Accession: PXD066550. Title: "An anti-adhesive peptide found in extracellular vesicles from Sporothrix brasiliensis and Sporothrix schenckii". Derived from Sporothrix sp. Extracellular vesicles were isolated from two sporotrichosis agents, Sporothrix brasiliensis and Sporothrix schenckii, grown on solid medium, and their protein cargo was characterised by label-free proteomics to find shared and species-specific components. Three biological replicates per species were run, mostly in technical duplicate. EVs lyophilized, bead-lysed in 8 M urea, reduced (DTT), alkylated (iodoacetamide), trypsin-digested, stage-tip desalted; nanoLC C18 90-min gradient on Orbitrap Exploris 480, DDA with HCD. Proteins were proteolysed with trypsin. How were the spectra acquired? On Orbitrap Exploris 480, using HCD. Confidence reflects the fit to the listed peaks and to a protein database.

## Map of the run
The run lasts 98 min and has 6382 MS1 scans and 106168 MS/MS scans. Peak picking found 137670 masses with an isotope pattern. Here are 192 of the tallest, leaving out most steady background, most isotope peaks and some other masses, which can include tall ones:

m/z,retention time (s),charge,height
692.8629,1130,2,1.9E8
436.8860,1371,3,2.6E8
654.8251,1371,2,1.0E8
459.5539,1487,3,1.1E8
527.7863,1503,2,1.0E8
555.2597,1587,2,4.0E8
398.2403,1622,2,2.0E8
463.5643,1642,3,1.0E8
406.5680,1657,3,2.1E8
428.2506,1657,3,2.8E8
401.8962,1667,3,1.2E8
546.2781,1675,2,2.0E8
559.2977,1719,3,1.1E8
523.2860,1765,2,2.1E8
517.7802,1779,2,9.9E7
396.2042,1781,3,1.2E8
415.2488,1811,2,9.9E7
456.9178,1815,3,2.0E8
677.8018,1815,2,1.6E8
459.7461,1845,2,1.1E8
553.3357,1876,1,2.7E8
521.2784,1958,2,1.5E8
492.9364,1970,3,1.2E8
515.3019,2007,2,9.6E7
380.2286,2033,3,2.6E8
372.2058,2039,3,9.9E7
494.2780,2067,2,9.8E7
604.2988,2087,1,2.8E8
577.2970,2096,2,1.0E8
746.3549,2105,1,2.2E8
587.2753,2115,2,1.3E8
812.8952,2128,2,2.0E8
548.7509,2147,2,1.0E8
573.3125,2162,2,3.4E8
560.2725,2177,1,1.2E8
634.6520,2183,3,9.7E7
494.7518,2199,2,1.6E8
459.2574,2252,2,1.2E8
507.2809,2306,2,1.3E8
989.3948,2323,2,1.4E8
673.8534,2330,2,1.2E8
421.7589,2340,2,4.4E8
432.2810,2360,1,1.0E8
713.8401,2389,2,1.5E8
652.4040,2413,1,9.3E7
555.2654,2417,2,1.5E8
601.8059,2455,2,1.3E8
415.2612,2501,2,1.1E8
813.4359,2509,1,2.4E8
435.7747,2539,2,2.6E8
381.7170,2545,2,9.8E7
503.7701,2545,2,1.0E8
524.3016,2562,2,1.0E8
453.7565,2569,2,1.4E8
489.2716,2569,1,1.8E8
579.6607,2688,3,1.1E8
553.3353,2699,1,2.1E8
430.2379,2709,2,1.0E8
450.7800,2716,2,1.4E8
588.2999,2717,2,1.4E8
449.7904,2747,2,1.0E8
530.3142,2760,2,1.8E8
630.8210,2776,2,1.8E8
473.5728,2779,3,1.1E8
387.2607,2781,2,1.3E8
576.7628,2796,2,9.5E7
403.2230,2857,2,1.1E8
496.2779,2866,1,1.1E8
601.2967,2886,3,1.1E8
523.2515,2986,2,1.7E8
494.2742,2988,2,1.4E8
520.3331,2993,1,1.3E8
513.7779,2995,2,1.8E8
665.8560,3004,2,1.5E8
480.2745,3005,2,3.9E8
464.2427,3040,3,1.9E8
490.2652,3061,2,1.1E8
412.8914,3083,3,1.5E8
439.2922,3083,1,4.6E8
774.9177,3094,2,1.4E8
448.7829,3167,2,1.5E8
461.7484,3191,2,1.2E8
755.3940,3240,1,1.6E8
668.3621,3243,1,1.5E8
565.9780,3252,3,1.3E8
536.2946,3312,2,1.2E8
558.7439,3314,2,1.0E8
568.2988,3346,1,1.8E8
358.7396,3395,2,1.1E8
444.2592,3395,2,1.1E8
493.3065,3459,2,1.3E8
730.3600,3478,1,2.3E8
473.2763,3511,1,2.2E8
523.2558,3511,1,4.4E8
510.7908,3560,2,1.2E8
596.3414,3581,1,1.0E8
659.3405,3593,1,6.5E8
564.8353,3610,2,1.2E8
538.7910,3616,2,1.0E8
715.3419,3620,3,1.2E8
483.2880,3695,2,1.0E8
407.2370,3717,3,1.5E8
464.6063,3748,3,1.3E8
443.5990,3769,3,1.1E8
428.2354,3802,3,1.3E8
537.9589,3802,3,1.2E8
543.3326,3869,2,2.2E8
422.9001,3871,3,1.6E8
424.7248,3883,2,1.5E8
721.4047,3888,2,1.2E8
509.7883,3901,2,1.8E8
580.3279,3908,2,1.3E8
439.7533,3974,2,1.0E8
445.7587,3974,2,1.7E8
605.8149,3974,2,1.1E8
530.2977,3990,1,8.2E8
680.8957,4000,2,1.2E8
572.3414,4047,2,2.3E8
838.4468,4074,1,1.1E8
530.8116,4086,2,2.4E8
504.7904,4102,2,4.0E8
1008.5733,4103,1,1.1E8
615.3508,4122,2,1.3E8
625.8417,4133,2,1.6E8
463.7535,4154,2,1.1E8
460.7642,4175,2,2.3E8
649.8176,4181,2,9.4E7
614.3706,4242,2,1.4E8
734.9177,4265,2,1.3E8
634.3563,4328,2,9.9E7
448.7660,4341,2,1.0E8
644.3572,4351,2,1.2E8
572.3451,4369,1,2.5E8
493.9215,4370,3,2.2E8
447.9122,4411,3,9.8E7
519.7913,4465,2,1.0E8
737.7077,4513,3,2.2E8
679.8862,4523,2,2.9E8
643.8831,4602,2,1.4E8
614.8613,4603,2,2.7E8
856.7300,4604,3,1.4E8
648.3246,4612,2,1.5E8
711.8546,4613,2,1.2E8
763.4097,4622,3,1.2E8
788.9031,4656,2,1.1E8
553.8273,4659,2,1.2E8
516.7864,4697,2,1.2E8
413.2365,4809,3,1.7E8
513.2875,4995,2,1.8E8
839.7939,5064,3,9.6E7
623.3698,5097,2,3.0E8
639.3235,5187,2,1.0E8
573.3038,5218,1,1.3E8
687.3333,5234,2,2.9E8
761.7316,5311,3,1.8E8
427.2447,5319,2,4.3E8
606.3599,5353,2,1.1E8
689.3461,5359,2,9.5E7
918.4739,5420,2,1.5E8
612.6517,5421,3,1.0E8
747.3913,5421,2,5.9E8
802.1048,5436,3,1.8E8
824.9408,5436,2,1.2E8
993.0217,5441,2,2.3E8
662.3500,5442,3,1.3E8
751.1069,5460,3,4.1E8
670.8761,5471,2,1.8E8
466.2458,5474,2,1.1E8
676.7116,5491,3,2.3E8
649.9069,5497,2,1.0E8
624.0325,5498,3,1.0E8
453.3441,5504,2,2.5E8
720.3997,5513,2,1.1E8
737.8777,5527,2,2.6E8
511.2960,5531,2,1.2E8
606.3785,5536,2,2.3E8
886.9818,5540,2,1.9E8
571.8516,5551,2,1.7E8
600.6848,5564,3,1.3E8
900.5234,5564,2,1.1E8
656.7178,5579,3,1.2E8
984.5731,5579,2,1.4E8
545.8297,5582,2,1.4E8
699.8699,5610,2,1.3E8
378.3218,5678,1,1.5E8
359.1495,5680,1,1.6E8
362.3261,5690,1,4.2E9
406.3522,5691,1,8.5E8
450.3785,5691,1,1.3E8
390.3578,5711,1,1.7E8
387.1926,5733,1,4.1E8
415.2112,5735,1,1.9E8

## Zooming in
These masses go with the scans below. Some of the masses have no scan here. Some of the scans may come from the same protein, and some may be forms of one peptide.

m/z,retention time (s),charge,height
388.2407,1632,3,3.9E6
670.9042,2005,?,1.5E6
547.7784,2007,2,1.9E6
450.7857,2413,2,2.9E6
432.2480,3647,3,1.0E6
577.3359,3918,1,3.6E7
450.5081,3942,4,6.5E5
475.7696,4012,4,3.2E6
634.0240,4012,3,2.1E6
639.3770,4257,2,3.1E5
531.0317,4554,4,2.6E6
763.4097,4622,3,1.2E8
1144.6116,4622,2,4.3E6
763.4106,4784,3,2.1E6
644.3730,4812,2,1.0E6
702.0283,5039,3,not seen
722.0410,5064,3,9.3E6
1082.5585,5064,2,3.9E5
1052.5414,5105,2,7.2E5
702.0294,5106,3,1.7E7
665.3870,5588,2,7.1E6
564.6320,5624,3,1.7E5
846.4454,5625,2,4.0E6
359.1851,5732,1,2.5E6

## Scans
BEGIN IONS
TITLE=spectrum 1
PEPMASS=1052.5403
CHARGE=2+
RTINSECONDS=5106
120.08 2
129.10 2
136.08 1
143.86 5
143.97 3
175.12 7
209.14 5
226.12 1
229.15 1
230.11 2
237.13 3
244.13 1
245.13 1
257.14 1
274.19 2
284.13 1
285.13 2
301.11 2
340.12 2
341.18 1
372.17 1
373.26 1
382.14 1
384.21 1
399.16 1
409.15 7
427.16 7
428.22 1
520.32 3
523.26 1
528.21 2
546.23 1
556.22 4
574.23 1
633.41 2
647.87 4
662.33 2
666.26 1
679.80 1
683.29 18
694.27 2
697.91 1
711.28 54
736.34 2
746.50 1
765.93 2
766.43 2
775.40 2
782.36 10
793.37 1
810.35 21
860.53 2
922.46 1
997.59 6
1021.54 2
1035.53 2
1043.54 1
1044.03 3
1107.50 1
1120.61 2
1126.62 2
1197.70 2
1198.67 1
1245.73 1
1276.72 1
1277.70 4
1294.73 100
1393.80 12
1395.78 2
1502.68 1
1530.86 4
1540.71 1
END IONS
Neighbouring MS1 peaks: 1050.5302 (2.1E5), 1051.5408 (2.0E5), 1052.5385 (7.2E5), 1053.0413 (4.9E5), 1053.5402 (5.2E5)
Explained peaks:
1294.73,y11
711.28,b6
810.35,b7
683.29,a6
1393.80,y12
782.36,a7
409.15,b4-H2O
175.12,y1
427.16,b4
997.59,y8
209.14,int. HV-CO
1530.86,y13
556.22,b5-H2O
647.87,y11++
1277.70,y11-NH3
1044.03,p-NH3++
237.13,int. HV
520.32,y4
1197.70,y10
340.12,b3
860.53,y7
1126.62,y9
766.43,y13++ iso1
694.27,b6-NH3
274.19,y2
662.33,int. PAEHNL
285.13,int. FH
765.93,y13++
736.34,b13++
633.41,y5
120.08,imm. F
384.21,int. FHV
1043.54,p-H2O++
746.50,y6
546.23,a5
679.80,b12++
399.16,a4
257.14,int. FH-CO
574.23,b5
1276.72,y11-H2O
373.26,y3
1107.50,b10
Peptide call: [Gln->pyro-Glu]-QNNSFHVPAEHNLIFVVR, high
Protein: 60S ribosomal protein L7 (RPL7, A0ABP0B6Q7, Sporothrix eucalyptigena)

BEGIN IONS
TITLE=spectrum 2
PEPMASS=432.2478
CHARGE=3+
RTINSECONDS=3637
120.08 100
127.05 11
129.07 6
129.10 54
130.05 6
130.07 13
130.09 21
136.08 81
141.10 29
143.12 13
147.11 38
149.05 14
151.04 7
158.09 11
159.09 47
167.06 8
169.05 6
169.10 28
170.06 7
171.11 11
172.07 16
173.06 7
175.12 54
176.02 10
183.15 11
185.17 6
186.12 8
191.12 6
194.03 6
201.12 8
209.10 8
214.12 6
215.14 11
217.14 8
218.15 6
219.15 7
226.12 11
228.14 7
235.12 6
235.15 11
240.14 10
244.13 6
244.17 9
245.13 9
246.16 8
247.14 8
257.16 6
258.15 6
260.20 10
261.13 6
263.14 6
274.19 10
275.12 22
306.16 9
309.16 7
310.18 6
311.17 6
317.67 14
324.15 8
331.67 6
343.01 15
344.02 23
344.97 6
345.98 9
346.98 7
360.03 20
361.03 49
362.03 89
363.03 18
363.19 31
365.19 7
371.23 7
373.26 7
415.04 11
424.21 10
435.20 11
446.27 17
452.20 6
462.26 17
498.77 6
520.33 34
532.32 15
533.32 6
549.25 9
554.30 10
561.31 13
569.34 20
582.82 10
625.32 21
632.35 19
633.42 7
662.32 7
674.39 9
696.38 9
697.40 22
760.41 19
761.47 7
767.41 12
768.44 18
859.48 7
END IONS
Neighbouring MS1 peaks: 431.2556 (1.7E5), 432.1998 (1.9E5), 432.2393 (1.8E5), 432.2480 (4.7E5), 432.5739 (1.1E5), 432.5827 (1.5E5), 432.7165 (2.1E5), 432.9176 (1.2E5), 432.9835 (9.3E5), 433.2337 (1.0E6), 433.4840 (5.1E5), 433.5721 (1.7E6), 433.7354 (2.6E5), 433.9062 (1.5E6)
Compared with scan 1, the neutral mass is about 809.34 Da lighter. The peaks in common include scan 1's y1, y2, y3, y4 and y5. Moved by the same mass, divided by the ion's charge: that scan's b12++ to 275.12 (b5++ here), b13++ to 331.67 (b6++ here).
Explained peaks:
120.08,imm. F
175.12,y1
520.33,y4
141.10,a2
169.10,b2
275.12,b5++
435.20,b4
158.09,y1-NH3
274.19,y2
549.25,b5
662.32,b6
373.26,y3
633.42,y5
257.16,y2-NH3
331.67,b6++
Peptide call: PAEHNLIFVVR, high
Protein: 60S ribosomal protein L7 (RPL7, A0ABP0B6Q7, Sporothrix eucalyptigena)

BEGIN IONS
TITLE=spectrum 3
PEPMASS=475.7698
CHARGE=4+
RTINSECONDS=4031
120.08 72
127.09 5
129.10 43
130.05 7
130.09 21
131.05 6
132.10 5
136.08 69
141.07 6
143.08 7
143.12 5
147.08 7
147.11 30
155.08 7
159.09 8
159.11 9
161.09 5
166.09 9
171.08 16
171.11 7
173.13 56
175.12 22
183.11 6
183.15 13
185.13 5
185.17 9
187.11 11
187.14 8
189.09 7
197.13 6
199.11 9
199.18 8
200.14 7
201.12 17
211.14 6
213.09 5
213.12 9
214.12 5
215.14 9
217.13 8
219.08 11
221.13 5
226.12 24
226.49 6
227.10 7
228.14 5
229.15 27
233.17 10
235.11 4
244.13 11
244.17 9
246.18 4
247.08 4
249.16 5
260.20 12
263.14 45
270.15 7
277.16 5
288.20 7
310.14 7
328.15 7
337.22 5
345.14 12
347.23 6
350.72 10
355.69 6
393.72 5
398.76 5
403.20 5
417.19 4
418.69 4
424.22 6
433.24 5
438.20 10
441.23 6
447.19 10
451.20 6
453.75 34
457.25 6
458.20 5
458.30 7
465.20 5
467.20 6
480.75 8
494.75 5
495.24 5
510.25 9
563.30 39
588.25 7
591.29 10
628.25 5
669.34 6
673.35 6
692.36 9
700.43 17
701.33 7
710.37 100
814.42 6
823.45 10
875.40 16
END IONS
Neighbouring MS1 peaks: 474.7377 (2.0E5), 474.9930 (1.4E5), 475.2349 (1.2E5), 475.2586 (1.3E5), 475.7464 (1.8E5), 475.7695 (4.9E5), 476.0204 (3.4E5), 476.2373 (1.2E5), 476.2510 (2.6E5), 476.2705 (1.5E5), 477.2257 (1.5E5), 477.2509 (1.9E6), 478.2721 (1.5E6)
Explained peaks:
129.10,y1-H2O
147.11,y1
229.15,y4-NH3++
130.09,y1-NH3
700.43,y6
171.08,b2-H2O
875.40,b8
260.20,y2
350.72,y6++
438.20,b8++
187.14,y3++
189.09,b2
270.15,b3-H2O
433.24,b12+++
161.09,a2
494.75,b9++
Peptide call: TSVPTHDHILVPETLLK, high
Protein: 60S ribosomal protein L7 (RPL7, A0ABP0B6Q7, Sporothrix eucalyptigena)

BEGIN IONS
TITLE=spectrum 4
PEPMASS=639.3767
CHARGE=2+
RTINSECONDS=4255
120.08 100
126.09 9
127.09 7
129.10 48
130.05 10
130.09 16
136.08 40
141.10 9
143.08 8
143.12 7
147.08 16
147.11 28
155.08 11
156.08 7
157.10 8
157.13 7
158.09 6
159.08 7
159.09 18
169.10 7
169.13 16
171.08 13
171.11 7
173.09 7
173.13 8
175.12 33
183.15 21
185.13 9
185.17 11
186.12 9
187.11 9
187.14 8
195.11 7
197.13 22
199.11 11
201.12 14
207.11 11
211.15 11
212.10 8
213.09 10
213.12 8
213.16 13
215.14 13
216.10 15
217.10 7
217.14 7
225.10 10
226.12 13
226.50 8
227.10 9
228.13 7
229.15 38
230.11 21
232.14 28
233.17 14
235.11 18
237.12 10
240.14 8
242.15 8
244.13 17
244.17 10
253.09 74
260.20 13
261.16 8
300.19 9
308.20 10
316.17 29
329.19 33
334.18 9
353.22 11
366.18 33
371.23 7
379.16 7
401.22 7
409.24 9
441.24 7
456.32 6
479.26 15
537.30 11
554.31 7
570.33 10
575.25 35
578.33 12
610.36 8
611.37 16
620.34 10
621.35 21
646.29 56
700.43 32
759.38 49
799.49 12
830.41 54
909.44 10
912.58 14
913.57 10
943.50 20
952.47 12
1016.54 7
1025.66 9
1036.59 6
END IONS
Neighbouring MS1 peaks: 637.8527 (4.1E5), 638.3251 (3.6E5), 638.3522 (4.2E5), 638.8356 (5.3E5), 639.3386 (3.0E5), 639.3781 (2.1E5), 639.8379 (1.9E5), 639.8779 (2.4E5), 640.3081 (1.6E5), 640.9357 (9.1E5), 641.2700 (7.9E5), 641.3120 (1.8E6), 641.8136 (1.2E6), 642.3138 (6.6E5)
Relative to scan 3, this peptide measures about 622.31 Da lighter. Shared peaks include that scan's y1, y2 and y6. Shifted by that mass: that scan's b8 to 253.09 (b2 here).
Explained peaks:
253.09,b2
129.10,y1-H2O
366.18,b3
329.19,b6-H2O++
700.43,y6
147.11,y1
130.09,y1-NH3
479.26,b4
912.58,y8
260.20,y2
578.33,b5
799.49,y7
225.10,a2
1025.66,y9
456.32,y4-H2O
Peptide call: DHILVPETLLK, high
Protein: 60S ribosomal protein L7 (RPL7, A0ABP0B6Q7, Sporothrix eucalyptigena)

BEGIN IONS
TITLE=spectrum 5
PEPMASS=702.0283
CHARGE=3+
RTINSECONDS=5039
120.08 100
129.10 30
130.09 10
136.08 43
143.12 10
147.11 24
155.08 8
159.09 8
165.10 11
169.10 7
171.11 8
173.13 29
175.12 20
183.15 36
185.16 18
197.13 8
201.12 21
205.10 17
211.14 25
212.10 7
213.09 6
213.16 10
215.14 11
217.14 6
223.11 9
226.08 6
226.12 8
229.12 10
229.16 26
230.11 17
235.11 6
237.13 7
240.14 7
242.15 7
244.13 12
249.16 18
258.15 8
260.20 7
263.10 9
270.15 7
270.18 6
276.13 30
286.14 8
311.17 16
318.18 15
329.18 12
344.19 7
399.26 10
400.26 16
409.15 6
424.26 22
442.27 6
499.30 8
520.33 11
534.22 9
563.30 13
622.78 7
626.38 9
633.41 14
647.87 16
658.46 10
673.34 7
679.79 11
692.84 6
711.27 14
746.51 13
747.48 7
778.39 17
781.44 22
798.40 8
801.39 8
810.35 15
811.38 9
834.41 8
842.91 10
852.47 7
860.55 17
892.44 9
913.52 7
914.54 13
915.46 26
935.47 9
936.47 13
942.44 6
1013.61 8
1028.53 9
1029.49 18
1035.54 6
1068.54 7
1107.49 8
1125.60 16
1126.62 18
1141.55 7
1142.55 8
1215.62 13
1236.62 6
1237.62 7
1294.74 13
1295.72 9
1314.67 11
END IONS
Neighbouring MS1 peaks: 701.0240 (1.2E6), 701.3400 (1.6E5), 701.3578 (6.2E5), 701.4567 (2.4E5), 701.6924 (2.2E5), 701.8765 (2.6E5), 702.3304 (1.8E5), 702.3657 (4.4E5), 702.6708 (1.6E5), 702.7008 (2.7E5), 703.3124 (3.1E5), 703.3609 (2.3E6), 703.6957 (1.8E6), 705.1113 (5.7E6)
The same neutral mass as scan 1, at another charge. The peaks in common include scan 1's b12++, y1, y4, y5, y6, y9, y11 and y11++.
Explained peaks:
120.08,imm. F
175.12,y1
1126.62,y9
647.87,y11++
810.35,b7
711.27,b6
633.41,y5
746.51,y6
1294.74,y11
520.33,y4
679.79,b12++
1107.49,b10
499.30,y8++
622.78,b11++
226.08,b2
409.15,b4-H2O
Peptide call: [Gln->pyro-Glu]-QNNSFHVPAEHNLIFVVR, high
Protein: 60S ribosomal protein L7 (RPL7, A0ABP0B6Q7, Sporothrix eucalyptigena)

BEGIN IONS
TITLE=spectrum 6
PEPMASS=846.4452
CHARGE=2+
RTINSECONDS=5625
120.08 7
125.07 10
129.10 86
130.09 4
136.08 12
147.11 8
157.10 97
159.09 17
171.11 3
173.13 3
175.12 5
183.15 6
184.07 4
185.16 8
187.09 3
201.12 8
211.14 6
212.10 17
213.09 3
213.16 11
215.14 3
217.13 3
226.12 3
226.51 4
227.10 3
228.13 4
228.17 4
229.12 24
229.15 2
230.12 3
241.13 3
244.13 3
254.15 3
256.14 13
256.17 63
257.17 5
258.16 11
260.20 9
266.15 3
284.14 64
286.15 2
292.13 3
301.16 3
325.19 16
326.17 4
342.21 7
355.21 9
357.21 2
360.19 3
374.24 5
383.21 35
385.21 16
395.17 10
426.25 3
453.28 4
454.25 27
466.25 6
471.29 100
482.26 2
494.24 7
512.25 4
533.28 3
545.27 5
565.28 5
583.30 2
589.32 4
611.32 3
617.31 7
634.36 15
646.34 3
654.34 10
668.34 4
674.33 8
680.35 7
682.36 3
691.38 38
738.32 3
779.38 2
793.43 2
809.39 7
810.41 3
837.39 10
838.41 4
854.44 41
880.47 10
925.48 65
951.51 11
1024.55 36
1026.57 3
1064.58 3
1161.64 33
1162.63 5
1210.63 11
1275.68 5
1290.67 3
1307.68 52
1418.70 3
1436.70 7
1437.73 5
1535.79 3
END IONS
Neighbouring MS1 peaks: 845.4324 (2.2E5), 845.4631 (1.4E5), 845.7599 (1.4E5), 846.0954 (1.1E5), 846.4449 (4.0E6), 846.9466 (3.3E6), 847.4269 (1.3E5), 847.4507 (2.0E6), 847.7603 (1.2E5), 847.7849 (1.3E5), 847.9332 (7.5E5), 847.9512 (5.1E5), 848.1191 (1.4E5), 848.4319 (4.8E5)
Explained peaks:
471.29,y4
157.10,b1
129.10,a1
925.48,y8
284.14,int. PW
1307.68,y11
854.44,y7
691.38,y6
1024.55,y9
383.21,int. PWV
454.25,int. PWVA
229.12,int. VE
159.09,imm. W
212.10,int. PN
325.19,int. PNL
385.21,b3
634.36,y5
136.08,imm. Y
1210.63,y10
654.34,y11++
260.20,y2
674.33,int. PWVAYG
201.12,int. VE-CO
147.11,y1
374.24,y3
453.28,y4-H2O
130.09,y1-NH3
326.17,int. VEP
228.17,a2
512.25,int. VEPW
668.34,b5
228.13,int. NL
292.13,int. AYG
1535.79,y13
227.10,int. EP
1418.70,y12-H2O
171.11,int. VA
482.26,b4
357.21,a3
Peptide call: [Carbamyl]-IVEPWVAYGYPNLK, fairly high
Protein: 60S ribosomal protein L7 (RPL7, A0ABP0B6Q7, Sporothrix eucalyptigena)

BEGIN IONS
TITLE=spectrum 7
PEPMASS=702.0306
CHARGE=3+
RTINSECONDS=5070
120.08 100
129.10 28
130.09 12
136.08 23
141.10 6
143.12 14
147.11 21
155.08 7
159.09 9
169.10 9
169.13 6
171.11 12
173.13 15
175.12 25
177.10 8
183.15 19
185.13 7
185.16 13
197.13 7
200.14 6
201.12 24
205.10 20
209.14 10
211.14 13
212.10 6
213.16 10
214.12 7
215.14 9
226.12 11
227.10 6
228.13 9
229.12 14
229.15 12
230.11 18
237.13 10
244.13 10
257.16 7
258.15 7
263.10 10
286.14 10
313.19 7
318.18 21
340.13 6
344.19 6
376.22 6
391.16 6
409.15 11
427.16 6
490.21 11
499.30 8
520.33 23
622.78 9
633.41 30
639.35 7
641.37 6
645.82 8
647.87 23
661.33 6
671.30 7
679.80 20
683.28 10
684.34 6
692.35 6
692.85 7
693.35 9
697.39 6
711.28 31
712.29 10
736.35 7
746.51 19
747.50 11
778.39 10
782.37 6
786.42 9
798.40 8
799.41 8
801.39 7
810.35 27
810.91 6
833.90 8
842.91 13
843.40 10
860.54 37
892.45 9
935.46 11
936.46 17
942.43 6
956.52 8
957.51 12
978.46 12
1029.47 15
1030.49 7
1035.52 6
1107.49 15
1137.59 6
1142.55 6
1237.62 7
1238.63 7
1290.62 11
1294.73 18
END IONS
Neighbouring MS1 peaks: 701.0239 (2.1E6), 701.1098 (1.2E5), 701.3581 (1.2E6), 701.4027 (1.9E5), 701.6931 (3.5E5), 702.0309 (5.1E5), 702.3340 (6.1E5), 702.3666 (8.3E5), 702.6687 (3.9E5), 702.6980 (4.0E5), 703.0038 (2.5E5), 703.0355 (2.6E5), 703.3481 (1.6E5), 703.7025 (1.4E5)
The same neutral mass as scan 1, at another charge. The peaks in common include scan 1's b12++, b13++, y1, y4, y5, y7, y11 and y11++.
Explained peaks:
120.08,imm. F
860.54,y7
633.41,y5
810.35,b7
175.12,y1
647.87,y11++
520.33,y4
679.80,b12++
1294.73,y11
1107.49,b10
409.15,b4-H2O
622.78,b11++
499.30,y8++
257.16,y2-NH3
639.35,y11-NH3++
736.35,b13++
340.13,b3
427.16,b4
Peptide call: [Gln->pyro-Glu]-QNNSFHVPAEHNLIFVVR, high
Protein: 60S ribosomal protein L7 (RPL7, A0ABP0B6Q7, Sporothrix eucalyptigena)

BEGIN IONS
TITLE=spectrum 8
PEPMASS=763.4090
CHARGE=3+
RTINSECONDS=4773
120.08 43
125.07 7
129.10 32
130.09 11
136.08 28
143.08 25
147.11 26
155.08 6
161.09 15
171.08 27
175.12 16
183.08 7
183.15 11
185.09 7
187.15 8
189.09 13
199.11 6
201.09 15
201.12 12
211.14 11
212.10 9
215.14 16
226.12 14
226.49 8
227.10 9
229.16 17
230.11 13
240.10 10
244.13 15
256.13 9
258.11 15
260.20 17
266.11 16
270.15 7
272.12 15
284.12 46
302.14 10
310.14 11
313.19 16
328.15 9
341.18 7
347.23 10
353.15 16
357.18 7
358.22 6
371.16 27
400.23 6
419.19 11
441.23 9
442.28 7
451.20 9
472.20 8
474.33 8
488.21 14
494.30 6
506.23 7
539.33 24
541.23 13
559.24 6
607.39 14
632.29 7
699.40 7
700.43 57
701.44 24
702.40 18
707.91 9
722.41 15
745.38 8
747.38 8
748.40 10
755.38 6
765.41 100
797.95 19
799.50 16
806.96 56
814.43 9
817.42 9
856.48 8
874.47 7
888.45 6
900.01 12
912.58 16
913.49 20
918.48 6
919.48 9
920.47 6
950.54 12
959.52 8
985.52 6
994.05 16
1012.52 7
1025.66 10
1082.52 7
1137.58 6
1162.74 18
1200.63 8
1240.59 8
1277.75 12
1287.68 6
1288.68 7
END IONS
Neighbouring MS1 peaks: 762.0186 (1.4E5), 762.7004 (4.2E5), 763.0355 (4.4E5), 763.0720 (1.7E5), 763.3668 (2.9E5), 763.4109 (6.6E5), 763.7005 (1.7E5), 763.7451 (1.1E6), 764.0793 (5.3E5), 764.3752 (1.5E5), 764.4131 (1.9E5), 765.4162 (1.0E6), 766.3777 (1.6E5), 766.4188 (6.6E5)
Against scan 3, the neutral mass is about 388.16 Da heavier. Shared peaks include that scan's y1, y2, y3++ and y6. Moved by the same mass, divided by the ion's charge: that scan's b8++ to 632.29 (b12++ here).
Explained peaks:
700.43,y6
806.96,y14++
284.12,b3-H2O
129.10,y1-H2O
371.16,b4-H2O
147.11,y1
797.95,y14-H2O++
1162.74,y10
260.20,y2
229.16,y4-NH3++
912.58,y8
994.05,y18++
799.50,y7
201.09,b2
1277.75,y11
900.01,y16++
950.54,y17++
310.14,int. PET-H2O
130.09,y1-NH3
1025.66,y9
302.14,b3
451.20,int. PTHD
707.91,y12++
441.23,int. PETL
328.15,int. PET
856.48,y15++
187.15,y3++
474.33,y4
745.38,b14++
472.20,b5-H2O
183.08,b2-H2O
699.40,y12-NH3++
632.29,b12++
559.24,b6-H2O
985.52,y18-NH3++
Peptide call: [Acetyl]-ASTSTSVPTHDHILVPETLLK, high
Protein: 60S ribosomal protein L7 (RPL7, A0ABP0B6Q7, Sporothrix eucalyptigena)

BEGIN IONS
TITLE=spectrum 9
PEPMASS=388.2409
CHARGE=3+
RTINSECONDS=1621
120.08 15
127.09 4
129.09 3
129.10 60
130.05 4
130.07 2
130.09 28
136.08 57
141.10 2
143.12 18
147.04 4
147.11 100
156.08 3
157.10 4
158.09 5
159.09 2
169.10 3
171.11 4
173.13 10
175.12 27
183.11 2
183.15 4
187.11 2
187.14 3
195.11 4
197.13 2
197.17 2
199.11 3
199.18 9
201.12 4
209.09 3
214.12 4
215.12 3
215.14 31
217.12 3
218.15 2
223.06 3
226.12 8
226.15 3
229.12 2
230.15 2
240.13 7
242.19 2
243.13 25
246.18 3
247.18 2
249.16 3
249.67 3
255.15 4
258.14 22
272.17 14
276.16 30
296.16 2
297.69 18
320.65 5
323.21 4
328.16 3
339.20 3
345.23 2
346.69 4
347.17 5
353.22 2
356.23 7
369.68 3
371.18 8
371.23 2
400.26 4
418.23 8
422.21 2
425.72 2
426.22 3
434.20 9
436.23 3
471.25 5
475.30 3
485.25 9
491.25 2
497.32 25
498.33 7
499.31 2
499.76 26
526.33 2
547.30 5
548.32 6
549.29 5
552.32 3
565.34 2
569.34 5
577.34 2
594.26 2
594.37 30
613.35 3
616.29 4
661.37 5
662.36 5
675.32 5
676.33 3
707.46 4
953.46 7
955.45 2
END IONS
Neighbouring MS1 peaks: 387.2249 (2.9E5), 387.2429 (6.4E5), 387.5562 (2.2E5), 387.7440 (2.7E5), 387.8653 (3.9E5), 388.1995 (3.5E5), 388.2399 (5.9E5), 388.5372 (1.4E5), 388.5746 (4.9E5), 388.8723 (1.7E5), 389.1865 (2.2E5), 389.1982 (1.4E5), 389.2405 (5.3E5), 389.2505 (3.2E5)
Explained peaks:
594.37,y5
175.12,y1
497.32,y4
297.69,y5++
272.17,y2
158.09,y1-NH3
569.34,b5
214.12,b2
400.26,y3
707.46,y6
255.15,y2-NH3
249.16,y4++
552.32,b5-NH3
475.30,y8++
328.16,b3
577.34,y5-NH3
Peptide call: [Carbamyl]-GINKIPPKPR, medium
Protein: 60S ribosomal protein L7 (RPL7, A0ABP0B6Q7, Sporothrix eucalyptigena), if the peptide is right

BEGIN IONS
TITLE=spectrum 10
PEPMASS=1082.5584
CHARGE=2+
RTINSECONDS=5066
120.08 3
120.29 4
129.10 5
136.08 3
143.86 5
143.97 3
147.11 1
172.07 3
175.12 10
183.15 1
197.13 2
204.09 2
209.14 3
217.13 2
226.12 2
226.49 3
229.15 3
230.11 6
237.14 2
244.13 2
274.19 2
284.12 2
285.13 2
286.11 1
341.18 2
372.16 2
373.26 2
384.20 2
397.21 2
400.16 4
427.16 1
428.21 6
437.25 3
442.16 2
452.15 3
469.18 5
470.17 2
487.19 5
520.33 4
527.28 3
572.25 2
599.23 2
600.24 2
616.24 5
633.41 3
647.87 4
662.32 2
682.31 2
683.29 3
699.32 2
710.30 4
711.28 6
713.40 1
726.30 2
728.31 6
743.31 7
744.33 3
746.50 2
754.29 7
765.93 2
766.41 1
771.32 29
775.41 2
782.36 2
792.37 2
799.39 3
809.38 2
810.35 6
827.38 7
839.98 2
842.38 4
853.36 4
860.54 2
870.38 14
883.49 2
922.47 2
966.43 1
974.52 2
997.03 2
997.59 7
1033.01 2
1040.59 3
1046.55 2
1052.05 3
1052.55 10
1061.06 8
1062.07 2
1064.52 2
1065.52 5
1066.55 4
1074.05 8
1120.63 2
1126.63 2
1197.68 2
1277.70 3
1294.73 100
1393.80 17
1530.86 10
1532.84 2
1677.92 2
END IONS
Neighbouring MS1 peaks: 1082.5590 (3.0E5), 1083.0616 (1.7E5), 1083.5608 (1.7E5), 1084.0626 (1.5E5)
Relative to scan 7, the neutral mass is about 60.03 Da heavier. Recurring here: that scan's y1, y4, y5, y7, y11 and y11++. Moved by the same mass: that scan's b3 to 400.16, b4 to 487.19, b7 to 870.38.
Explained peaks:
1294.73,y11
771.32,b6
1393.80,y12
870.38,b7
175.12,y1
1530.86,y13
1074.05,p-NH3++
754.29,b6-NH3
997.59,y8
487.19,b4
616.24,b5-H2O
469.18,b4-H2O
647.87,y11++
520.33,y4
853.36,b7-NH3
400.16,b3
209.14,int. HV-CO
1277.70,y11-NH3
120.08,imm. F
633.41,y5
172.07,b1
1677.92,y14
384.20,int. FHV
1126.63,y9
397.21,int. VPAE
372.16,a3
860.54,y7
997.03,y17++
237.14,int. HV
470.17,b4-NH3
274.19,y2
373.26,y3
197.13,int. VP
1197.68,y10
765.93,y13++
285.13,int. FH
746.50,y6
662.32,int. PAEHNL
286.11,b2
Peptide call: [Carbamyl]-QNNSFHVPAEHNLIFVVR, fairly high
Protein: 60S ribosomal protein L7 (RPL7, A0ABP0B6Q7, Sporothrix eucalyptigena)

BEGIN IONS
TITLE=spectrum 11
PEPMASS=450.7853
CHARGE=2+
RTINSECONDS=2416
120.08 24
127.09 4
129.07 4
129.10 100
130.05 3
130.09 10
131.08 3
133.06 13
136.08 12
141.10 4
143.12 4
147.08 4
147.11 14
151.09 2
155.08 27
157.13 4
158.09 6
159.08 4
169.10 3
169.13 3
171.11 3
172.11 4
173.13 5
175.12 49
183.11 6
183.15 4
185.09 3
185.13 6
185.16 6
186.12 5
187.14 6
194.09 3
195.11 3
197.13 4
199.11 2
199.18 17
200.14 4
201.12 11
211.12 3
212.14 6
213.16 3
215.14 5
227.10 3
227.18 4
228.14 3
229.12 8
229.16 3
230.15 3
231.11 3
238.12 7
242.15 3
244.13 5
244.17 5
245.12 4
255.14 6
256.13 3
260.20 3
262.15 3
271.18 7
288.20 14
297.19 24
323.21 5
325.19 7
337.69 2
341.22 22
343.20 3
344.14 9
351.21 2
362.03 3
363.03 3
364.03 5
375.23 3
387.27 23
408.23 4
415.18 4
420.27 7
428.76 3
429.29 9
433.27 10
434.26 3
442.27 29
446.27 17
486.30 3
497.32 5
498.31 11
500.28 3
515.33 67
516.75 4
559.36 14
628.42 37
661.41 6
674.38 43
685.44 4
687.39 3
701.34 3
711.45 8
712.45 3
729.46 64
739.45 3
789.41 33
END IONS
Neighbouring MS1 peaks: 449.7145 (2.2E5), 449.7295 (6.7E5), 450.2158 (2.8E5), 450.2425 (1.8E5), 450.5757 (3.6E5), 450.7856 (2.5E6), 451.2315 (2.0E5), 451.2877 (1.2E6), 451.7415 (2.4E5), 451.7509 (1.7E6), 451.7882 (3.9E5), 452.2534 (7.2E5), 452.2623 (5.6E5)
Explained peaks:
515.33,y4
729.46,y6
175.12,y1
628.42,y5
442.27,p-NH3++
387.27,y3
341.22,int. LQV
288.20,y2
498.31,y4-NH3
711.45,y6-H2O
271.18,y2-NH3
158.09,y1-NH3
255.14,b2-H2O
172.11,b1
343.20,int. TLQ
256.13,b2-NH3
Peptide call: [Carbamyl]-KTLQVLR, fairly high
Protein: 60S ribosomal protein L7 (RPL7, A0ABP0B6Q7, Sporothrix eucalyptigena)

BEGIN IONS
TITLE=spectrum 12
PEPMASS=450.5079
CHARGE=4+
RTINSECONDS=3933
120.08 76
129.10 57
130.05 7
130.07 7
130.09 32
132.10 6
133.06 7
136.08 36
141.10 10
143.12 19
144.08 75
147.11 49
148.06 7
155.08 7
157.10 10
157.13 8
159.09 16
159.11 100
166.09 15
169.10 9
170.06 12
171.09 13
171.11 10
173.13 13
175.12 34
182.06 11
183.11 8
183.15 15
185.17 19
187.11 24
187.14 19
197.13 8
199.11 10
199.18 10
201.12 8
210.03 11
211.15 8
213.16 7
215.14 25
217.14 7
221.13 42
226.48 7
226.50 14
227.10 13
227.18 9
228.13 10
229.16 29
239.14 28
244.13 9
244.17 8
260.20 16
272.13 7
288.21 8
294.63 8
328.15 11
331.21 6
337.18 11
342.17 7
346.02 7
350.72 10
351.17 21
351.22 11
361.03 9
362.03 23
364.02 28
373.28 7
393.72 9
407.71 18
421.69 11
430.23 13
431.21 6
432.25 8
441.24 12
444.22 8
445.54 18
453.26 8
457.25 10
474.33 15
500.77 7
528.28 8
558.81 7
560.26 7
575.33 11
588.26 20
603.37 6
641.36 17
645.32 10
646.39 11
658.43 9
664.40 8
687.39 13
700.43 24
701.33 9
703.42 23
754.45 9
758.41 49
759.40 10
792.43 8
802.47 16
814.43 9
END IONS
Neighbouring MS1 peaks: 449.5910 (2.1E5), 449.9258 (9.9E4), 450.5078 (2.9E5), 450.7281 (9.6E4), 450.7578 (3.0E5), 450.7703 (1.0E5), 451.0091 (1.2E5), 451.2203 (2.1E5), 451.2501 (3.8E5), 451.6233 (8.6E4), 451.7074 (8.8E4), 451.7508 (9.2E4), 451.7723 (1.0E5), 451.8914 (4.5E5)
Relative to scan 3, this peptide measures about 101.05 Da lighter. Shared peaks include that scan's y1, y2, y3++, y6 and y6++. Moved by the same mass, divided by the ion's charge: scan 3's b9++ to 444.22 (b8++ here).
Explained peaks:
159.11,a2
129.10,y1-H2O
147.11,y1
130.09,y1-NH3
229.16,y4-NH3++
187.11,b2
700.43,y6
187.14,y3++
260.20,y2
474.33,y4
441.24,int. PETL
328.15,int. PET
350.72,y6++
169.10,b2-H2O
444.22,b8++
500.77,b9++
373.28,y3
603.37,y5
Peptide call: SVPTHDHILVPETLLK, high
Protein: 60S ribosomal protein L7 (RPL7, A0ABP0B6Q7, Sporothrix eucalyptigena)

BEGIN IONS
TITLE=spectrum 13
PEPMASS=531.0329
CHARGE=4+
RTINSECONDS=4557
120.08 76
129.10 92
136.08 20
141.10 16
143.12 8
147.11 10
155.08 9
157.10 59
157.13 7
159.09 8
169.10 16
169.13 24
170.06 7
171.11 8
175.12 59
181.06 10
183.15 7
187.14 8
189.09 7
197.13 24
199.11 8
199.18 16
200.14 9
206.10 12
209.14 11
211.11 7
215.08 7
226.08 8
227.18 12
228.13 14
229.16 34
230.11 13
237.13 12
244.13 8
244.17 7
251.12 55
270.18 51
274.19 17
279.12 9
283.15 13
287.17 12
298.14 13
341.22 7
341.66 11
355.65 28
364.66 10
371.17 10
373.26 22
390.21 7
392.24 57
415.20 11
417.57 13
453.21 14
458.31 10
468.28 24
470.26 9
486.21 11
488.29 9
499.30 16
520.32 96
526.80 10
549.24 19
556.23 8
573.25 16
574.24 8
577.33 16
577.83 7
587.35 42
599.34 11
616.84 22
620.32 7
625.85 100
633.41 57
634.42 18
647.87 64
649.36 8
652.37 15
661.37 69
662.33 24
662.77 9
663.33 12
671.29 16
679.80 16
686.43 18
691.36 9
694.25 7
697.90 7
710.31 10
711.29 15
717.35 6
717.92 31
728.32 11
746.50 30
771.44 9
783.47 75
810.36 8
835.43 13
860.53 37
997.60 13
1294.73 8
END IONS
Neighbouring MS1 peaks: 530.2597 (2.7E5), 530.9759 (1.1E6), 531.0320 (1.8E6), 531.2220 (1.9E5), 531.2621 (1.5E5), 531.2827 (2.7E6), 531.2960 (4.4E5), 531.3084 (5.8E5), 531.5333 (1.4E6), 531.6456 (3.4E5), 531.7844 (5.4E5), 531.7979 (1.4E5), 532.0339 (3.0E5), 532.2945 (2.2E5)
Compared with scan 7, the neutral mass is about 17.03 Da heavier. The peaks in common include that scan's y1, y4, y5, y7, y8++, y11 and y11++.
Explained peaks:
520.32,y4
120.08,imm. F
647.87,y11++
175.12,y1
633.41,y5
860.53,y7
746.50,y6
355.65,b6-H2O++
373.26,y3
549.24,int. PAEHN
274.19,y2
573.25,b5-H2O
679.80,b12-NH3++
499.30,y8++
711.29,b6-NH3
997.60,y8
298.14,int. PAE
599.34,y10++
728.32,b6
486.21,int. NSFH
364.66,b6++
710.31,b6-H2O
488.29,int. NLIF
810.36,b7-NH3
226.08,b2-NH3
1294.73,y11
341.22,int. NLI
Peptide call: QNNSFHVPAEHNLIFVVR, high
Protein: 60S ribosomal protein L7 (RPL7, A0ABP0B6Q7, Sporothrix eucalyptigena)

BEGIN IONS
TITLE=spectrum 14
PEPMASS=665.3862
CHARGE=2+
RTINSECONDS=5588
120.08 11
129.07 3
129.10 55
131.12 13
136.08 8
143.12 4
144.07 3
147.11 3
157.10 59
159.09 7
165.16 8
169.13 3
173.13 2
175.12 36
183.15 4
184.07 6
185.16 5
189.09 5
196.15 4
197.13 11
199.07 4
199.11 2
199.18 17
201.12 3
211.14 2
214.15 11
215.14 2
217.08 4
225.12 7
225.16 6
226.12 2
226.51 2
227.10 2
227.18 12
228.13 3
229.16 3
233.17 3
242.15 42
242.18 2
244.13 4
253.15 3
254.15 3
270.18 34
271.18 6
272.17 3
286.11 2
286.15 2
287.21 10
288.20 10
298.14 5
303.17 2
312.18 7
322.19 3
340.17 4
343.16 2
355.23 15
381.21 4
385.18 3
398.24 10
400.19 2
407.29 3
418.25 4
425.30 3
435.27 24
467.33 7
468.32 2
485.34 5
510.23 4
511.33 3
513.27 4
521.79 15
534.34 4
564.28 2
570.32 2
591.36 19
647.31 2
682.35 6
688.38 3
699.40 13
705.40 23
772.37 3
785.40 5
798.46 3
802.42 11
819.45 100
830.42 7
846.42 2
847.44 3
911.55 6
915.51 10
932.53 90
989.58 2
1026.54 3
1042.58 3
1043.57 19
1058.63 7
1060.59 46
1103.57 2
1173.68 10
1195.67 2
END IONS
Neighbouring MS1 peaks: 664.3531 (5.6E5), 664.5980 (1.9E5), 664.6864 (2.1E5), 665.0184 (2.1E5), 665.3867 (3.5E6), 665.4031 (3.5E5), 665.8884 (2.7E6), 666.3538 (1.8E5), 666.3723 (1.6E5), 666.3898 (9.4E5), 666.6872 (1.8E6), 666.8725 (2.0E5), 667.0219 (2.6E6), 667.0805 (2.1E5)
Explained peaks:
819.45,y7
932.53,y8
157.10,b1
129.10,a1
1060.59,y9
242.15,int. LQ
175.12,y1
270.18,b2
435.27,y3
705.40,y6
591.36,y5
1043.57,y9-NH3
355.23,int. LQI
214.15,int. LQ-CO
802.42,y7-NH3
120.08,imm. F
915.51,y8-NH3
398.24,b3
1173.68,y10
288.20,y2
271.18,y2-NH3
418.25,y3-NH3
534.34,y4
381.21,b3-NH3
688.38,y6-NH3
385.18,int. NNGV
228.13,int. IN
511.33,b4
286.11,int. NNG
Peptide call: [Carbamyl]-LLQINNGVFIR, fairly high
Protein: 60S ribosomal protein L7 (RPL7, A0ABP0B6Q7, Sporothrix eucalyptigena)

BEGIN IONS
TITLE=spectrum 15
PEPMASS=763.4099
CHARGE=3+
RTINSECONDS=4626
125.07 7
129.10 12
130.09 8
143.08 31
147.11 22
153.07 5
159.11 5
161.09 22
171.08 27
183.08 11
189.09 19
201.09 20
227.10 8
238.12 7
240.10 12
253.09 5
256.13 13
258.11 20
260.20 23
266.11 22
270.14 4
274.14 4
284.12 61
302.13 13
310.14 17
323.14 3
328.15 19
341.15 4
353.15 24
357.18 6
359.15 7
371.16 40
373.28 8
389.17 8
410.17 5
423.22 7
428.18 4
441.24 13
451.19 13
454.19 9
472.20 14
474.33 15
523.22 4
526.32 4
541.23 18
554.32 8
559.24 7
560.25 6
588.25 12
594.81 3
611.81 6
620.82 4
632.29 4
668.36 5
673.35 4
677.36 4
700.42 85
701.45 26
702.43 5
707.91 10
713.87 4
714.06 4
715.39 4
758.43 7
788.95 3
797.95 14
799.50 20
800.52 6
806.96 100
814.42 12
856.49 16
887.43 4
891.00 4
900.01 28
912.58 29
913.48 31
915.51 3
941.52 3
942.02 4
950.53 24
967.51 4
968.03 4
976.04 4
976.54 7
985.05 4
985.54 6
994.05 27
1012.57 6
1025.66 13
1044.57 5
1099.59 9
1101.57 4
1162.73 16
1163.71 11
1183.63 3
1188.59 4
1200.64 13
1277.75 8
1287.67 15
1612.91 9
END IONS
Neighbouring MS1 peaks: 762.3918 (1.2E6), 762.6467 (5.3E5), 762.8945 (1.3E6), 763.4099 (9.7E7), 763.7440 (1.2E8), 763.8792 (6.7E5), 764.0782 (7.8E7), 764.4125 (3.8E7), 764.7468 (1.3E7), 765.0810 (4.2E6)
Same precursor as scan 8, but 2 min earlier. The peaks in common include that scan's y10, y11, y12++, y14++, y15++, y16++, y17++ and y18++.
Explained peaks:
806.96,y14++
700.42,y6
284.12,b3-H2O
371.16,b4-H2O
912.58,y8
900.01,y16++
171.08,int. ST-H2O
994.05,y18++
950.53,y17++
260.20,y2
161.09,int. ST-CO
147.11,y1
201.09,b2
799.50,y7
328.15,int. PET
189.09,int. ST
310.14,int. PET-H2O
856.49,y15++
1162.73,y10
474.33,y4
797.95,y14-H2O++
472.20,b5-H2O
302.13,b3
451.19,int. PTHD
1025.66,y9
441.24,int. PETL
129.10,y1-H2O
588.25,int. PTHDH
183.08,b2-H2O
707.91,y12++
1612.91,y14
130.09,y1-NH3
227.10,int. PE
554.32,int. PETLL
1277.75,y11
373.28,y3
389.17,b4
758.43,y13++
559.24,b6-H2O
985.54,y18-NH3++
1044.57,y19++
253.09,int. HD
942.02,y17-NH3++
274.14,a3
632.29,b12++
985.05,y18-H2O++
891.00,y16-H2O++
941.52,y17-H2O++
Peptide call: [Acetyl]-ASTSTSVPTHDHILVPETLLK, high
Protein: 60S ribosomal protein L7 (RPL7, A0ABP0B6Q7, Sporothrix eucalyptigena)

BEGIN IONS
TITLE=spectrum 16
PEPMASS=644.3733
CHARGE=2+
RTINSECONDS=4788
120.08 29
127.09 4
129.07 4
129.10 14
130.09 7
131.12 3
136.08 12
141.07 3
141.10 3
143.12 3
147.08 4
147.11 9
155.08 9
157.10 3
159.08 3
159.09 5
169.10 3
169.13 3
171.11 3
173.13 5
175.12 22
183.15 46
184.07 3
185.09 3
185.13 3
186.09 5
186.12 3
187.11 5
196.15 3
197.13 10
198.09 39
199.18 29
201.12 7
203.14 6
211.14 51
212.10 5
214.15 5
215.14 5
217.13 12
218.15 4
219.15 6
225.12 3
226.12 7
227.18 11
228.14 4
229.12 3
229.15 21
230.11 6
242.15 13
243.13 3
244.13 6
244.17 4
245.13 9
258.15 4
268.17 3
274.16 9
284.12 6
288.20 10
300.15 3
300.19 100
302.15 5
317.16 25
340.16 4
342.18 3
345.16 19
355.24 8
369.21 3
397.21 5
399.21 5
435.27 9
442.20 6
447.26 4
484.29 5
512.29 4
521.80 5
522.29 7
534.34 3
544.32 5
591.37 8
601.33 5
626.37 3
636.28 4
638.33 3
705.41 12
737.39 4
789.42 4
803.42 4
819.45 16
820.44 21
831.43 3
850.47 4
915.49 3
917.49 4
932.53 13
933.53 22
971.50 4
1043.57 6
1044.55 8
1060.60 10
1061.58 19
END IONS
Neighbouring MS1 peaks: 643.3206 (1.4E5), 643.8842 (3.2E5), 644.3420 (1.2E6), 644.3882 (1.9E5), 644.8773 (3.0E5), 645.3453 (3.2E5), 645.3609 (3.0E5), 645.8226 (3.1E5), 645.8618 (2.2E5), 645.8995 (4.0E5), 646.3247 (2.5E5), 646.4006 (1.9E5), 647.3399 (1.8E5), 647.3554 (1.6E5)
Against scan 14, the neutral mass is about 42.03 Da lighter. Recurring here: that scan's y1, y2, y3, y4, y5 and y6.
Explained peaks:
199.18,a2
120.08,imm. F
175.12,y1
933.53,y8
820.44,y7
1061.58,y9
705.41,y6
227.18,b2
288.20,y2
435.27,y3
355.24,b3
591.37,y5
1044.55,y9-NH3
737.39,b7-NH3
803.42,y7-NH3
534.34,y4
Peptide call: LLQIN[Deamidated]NGVFIR, high
Protein: 60S ribosomal protein L7 (RPL7, A0ABP0B6Q7, Sporothrix eucalyptigena)

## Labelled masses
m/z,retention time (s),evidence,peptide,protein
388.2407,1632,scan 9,[Carbamyl]-GINKIPPKPR (uncertain),"RPL7, if the peptide is right"
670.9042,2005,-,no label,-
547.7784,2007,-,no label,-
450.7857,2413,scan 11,[Carbamyl]-KTLQVLR,RPL7
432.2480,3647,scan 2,PAEHNLIFVVR,RPL7
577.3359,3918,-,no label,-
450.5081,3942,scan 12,SVPTHDHILVPETLLK,RPL7
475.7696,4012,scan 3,TSVPTHDHILVPETLLK,RPL7
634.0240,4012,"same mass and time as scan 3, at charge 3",TSVPTHDHILVPETLLK,RPL7
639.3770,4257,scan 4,DHILVPETLLK,RPL7
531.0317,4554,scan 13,QNNSFHVPAEHNLIFVVR,RPL7
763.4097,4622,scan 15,[Acetyl]-ASTSTSVPTHDHILVPETLLK,RPL7
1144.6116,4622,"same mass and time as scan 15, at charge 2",[Acetyl]-ASTSTSVPTHDHILVPETLLK,RPL7
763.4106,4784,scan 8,[Acetyl]-ASTSTSVPTHDHILVPETLLK,RPL7
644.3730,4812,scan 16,LLQIN[Deamidated]NGVFIR,RPL7
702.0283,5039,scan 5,[Gln->pyro-Glu]-QNNSFHVPAEHNLIFVVR,RPL7
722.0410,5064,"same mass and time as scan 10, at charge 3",[Carbamyl]-QNNSFHVPAEHNLIFVVR,RPL7
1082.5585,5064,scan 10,[Carbamyl]-QNNSFHVPAEHNLIFVVR,RPL7
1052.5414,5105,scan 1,[Gln->pyro-Glu]-QNNSFHVPAEHNLIFVVR,RPL7
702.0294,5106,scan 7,[Gln->pyro-Glu]-QNNSFHVPAEHNLIFVVR,RPL7
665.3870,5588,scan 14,[Carbamyl]-LLQINNGVFIR,RPL7
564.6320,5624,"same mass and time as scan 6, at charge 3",[Carbamyl]-IVEPWVAYGYPNLK,RPL7
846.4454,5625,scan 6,[Carbamyl]-IVEPWVAYGYPNLK,RPL7
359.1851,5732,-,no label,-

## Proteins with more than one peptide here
- Scans 1, 2, 3, 4, 5, 6, 7, 8, 10, 11, 12, 13, 14, 15 and 16: 9 peptides of 60S ribosomal protein L7 (RPL7, A0ABP0B6Q7, Sporothrix eucalyptigena). These scans cover residues 2-22, 79-96, 109-126 and 137-150 of its 251 residues. Scan 9 may belong here too.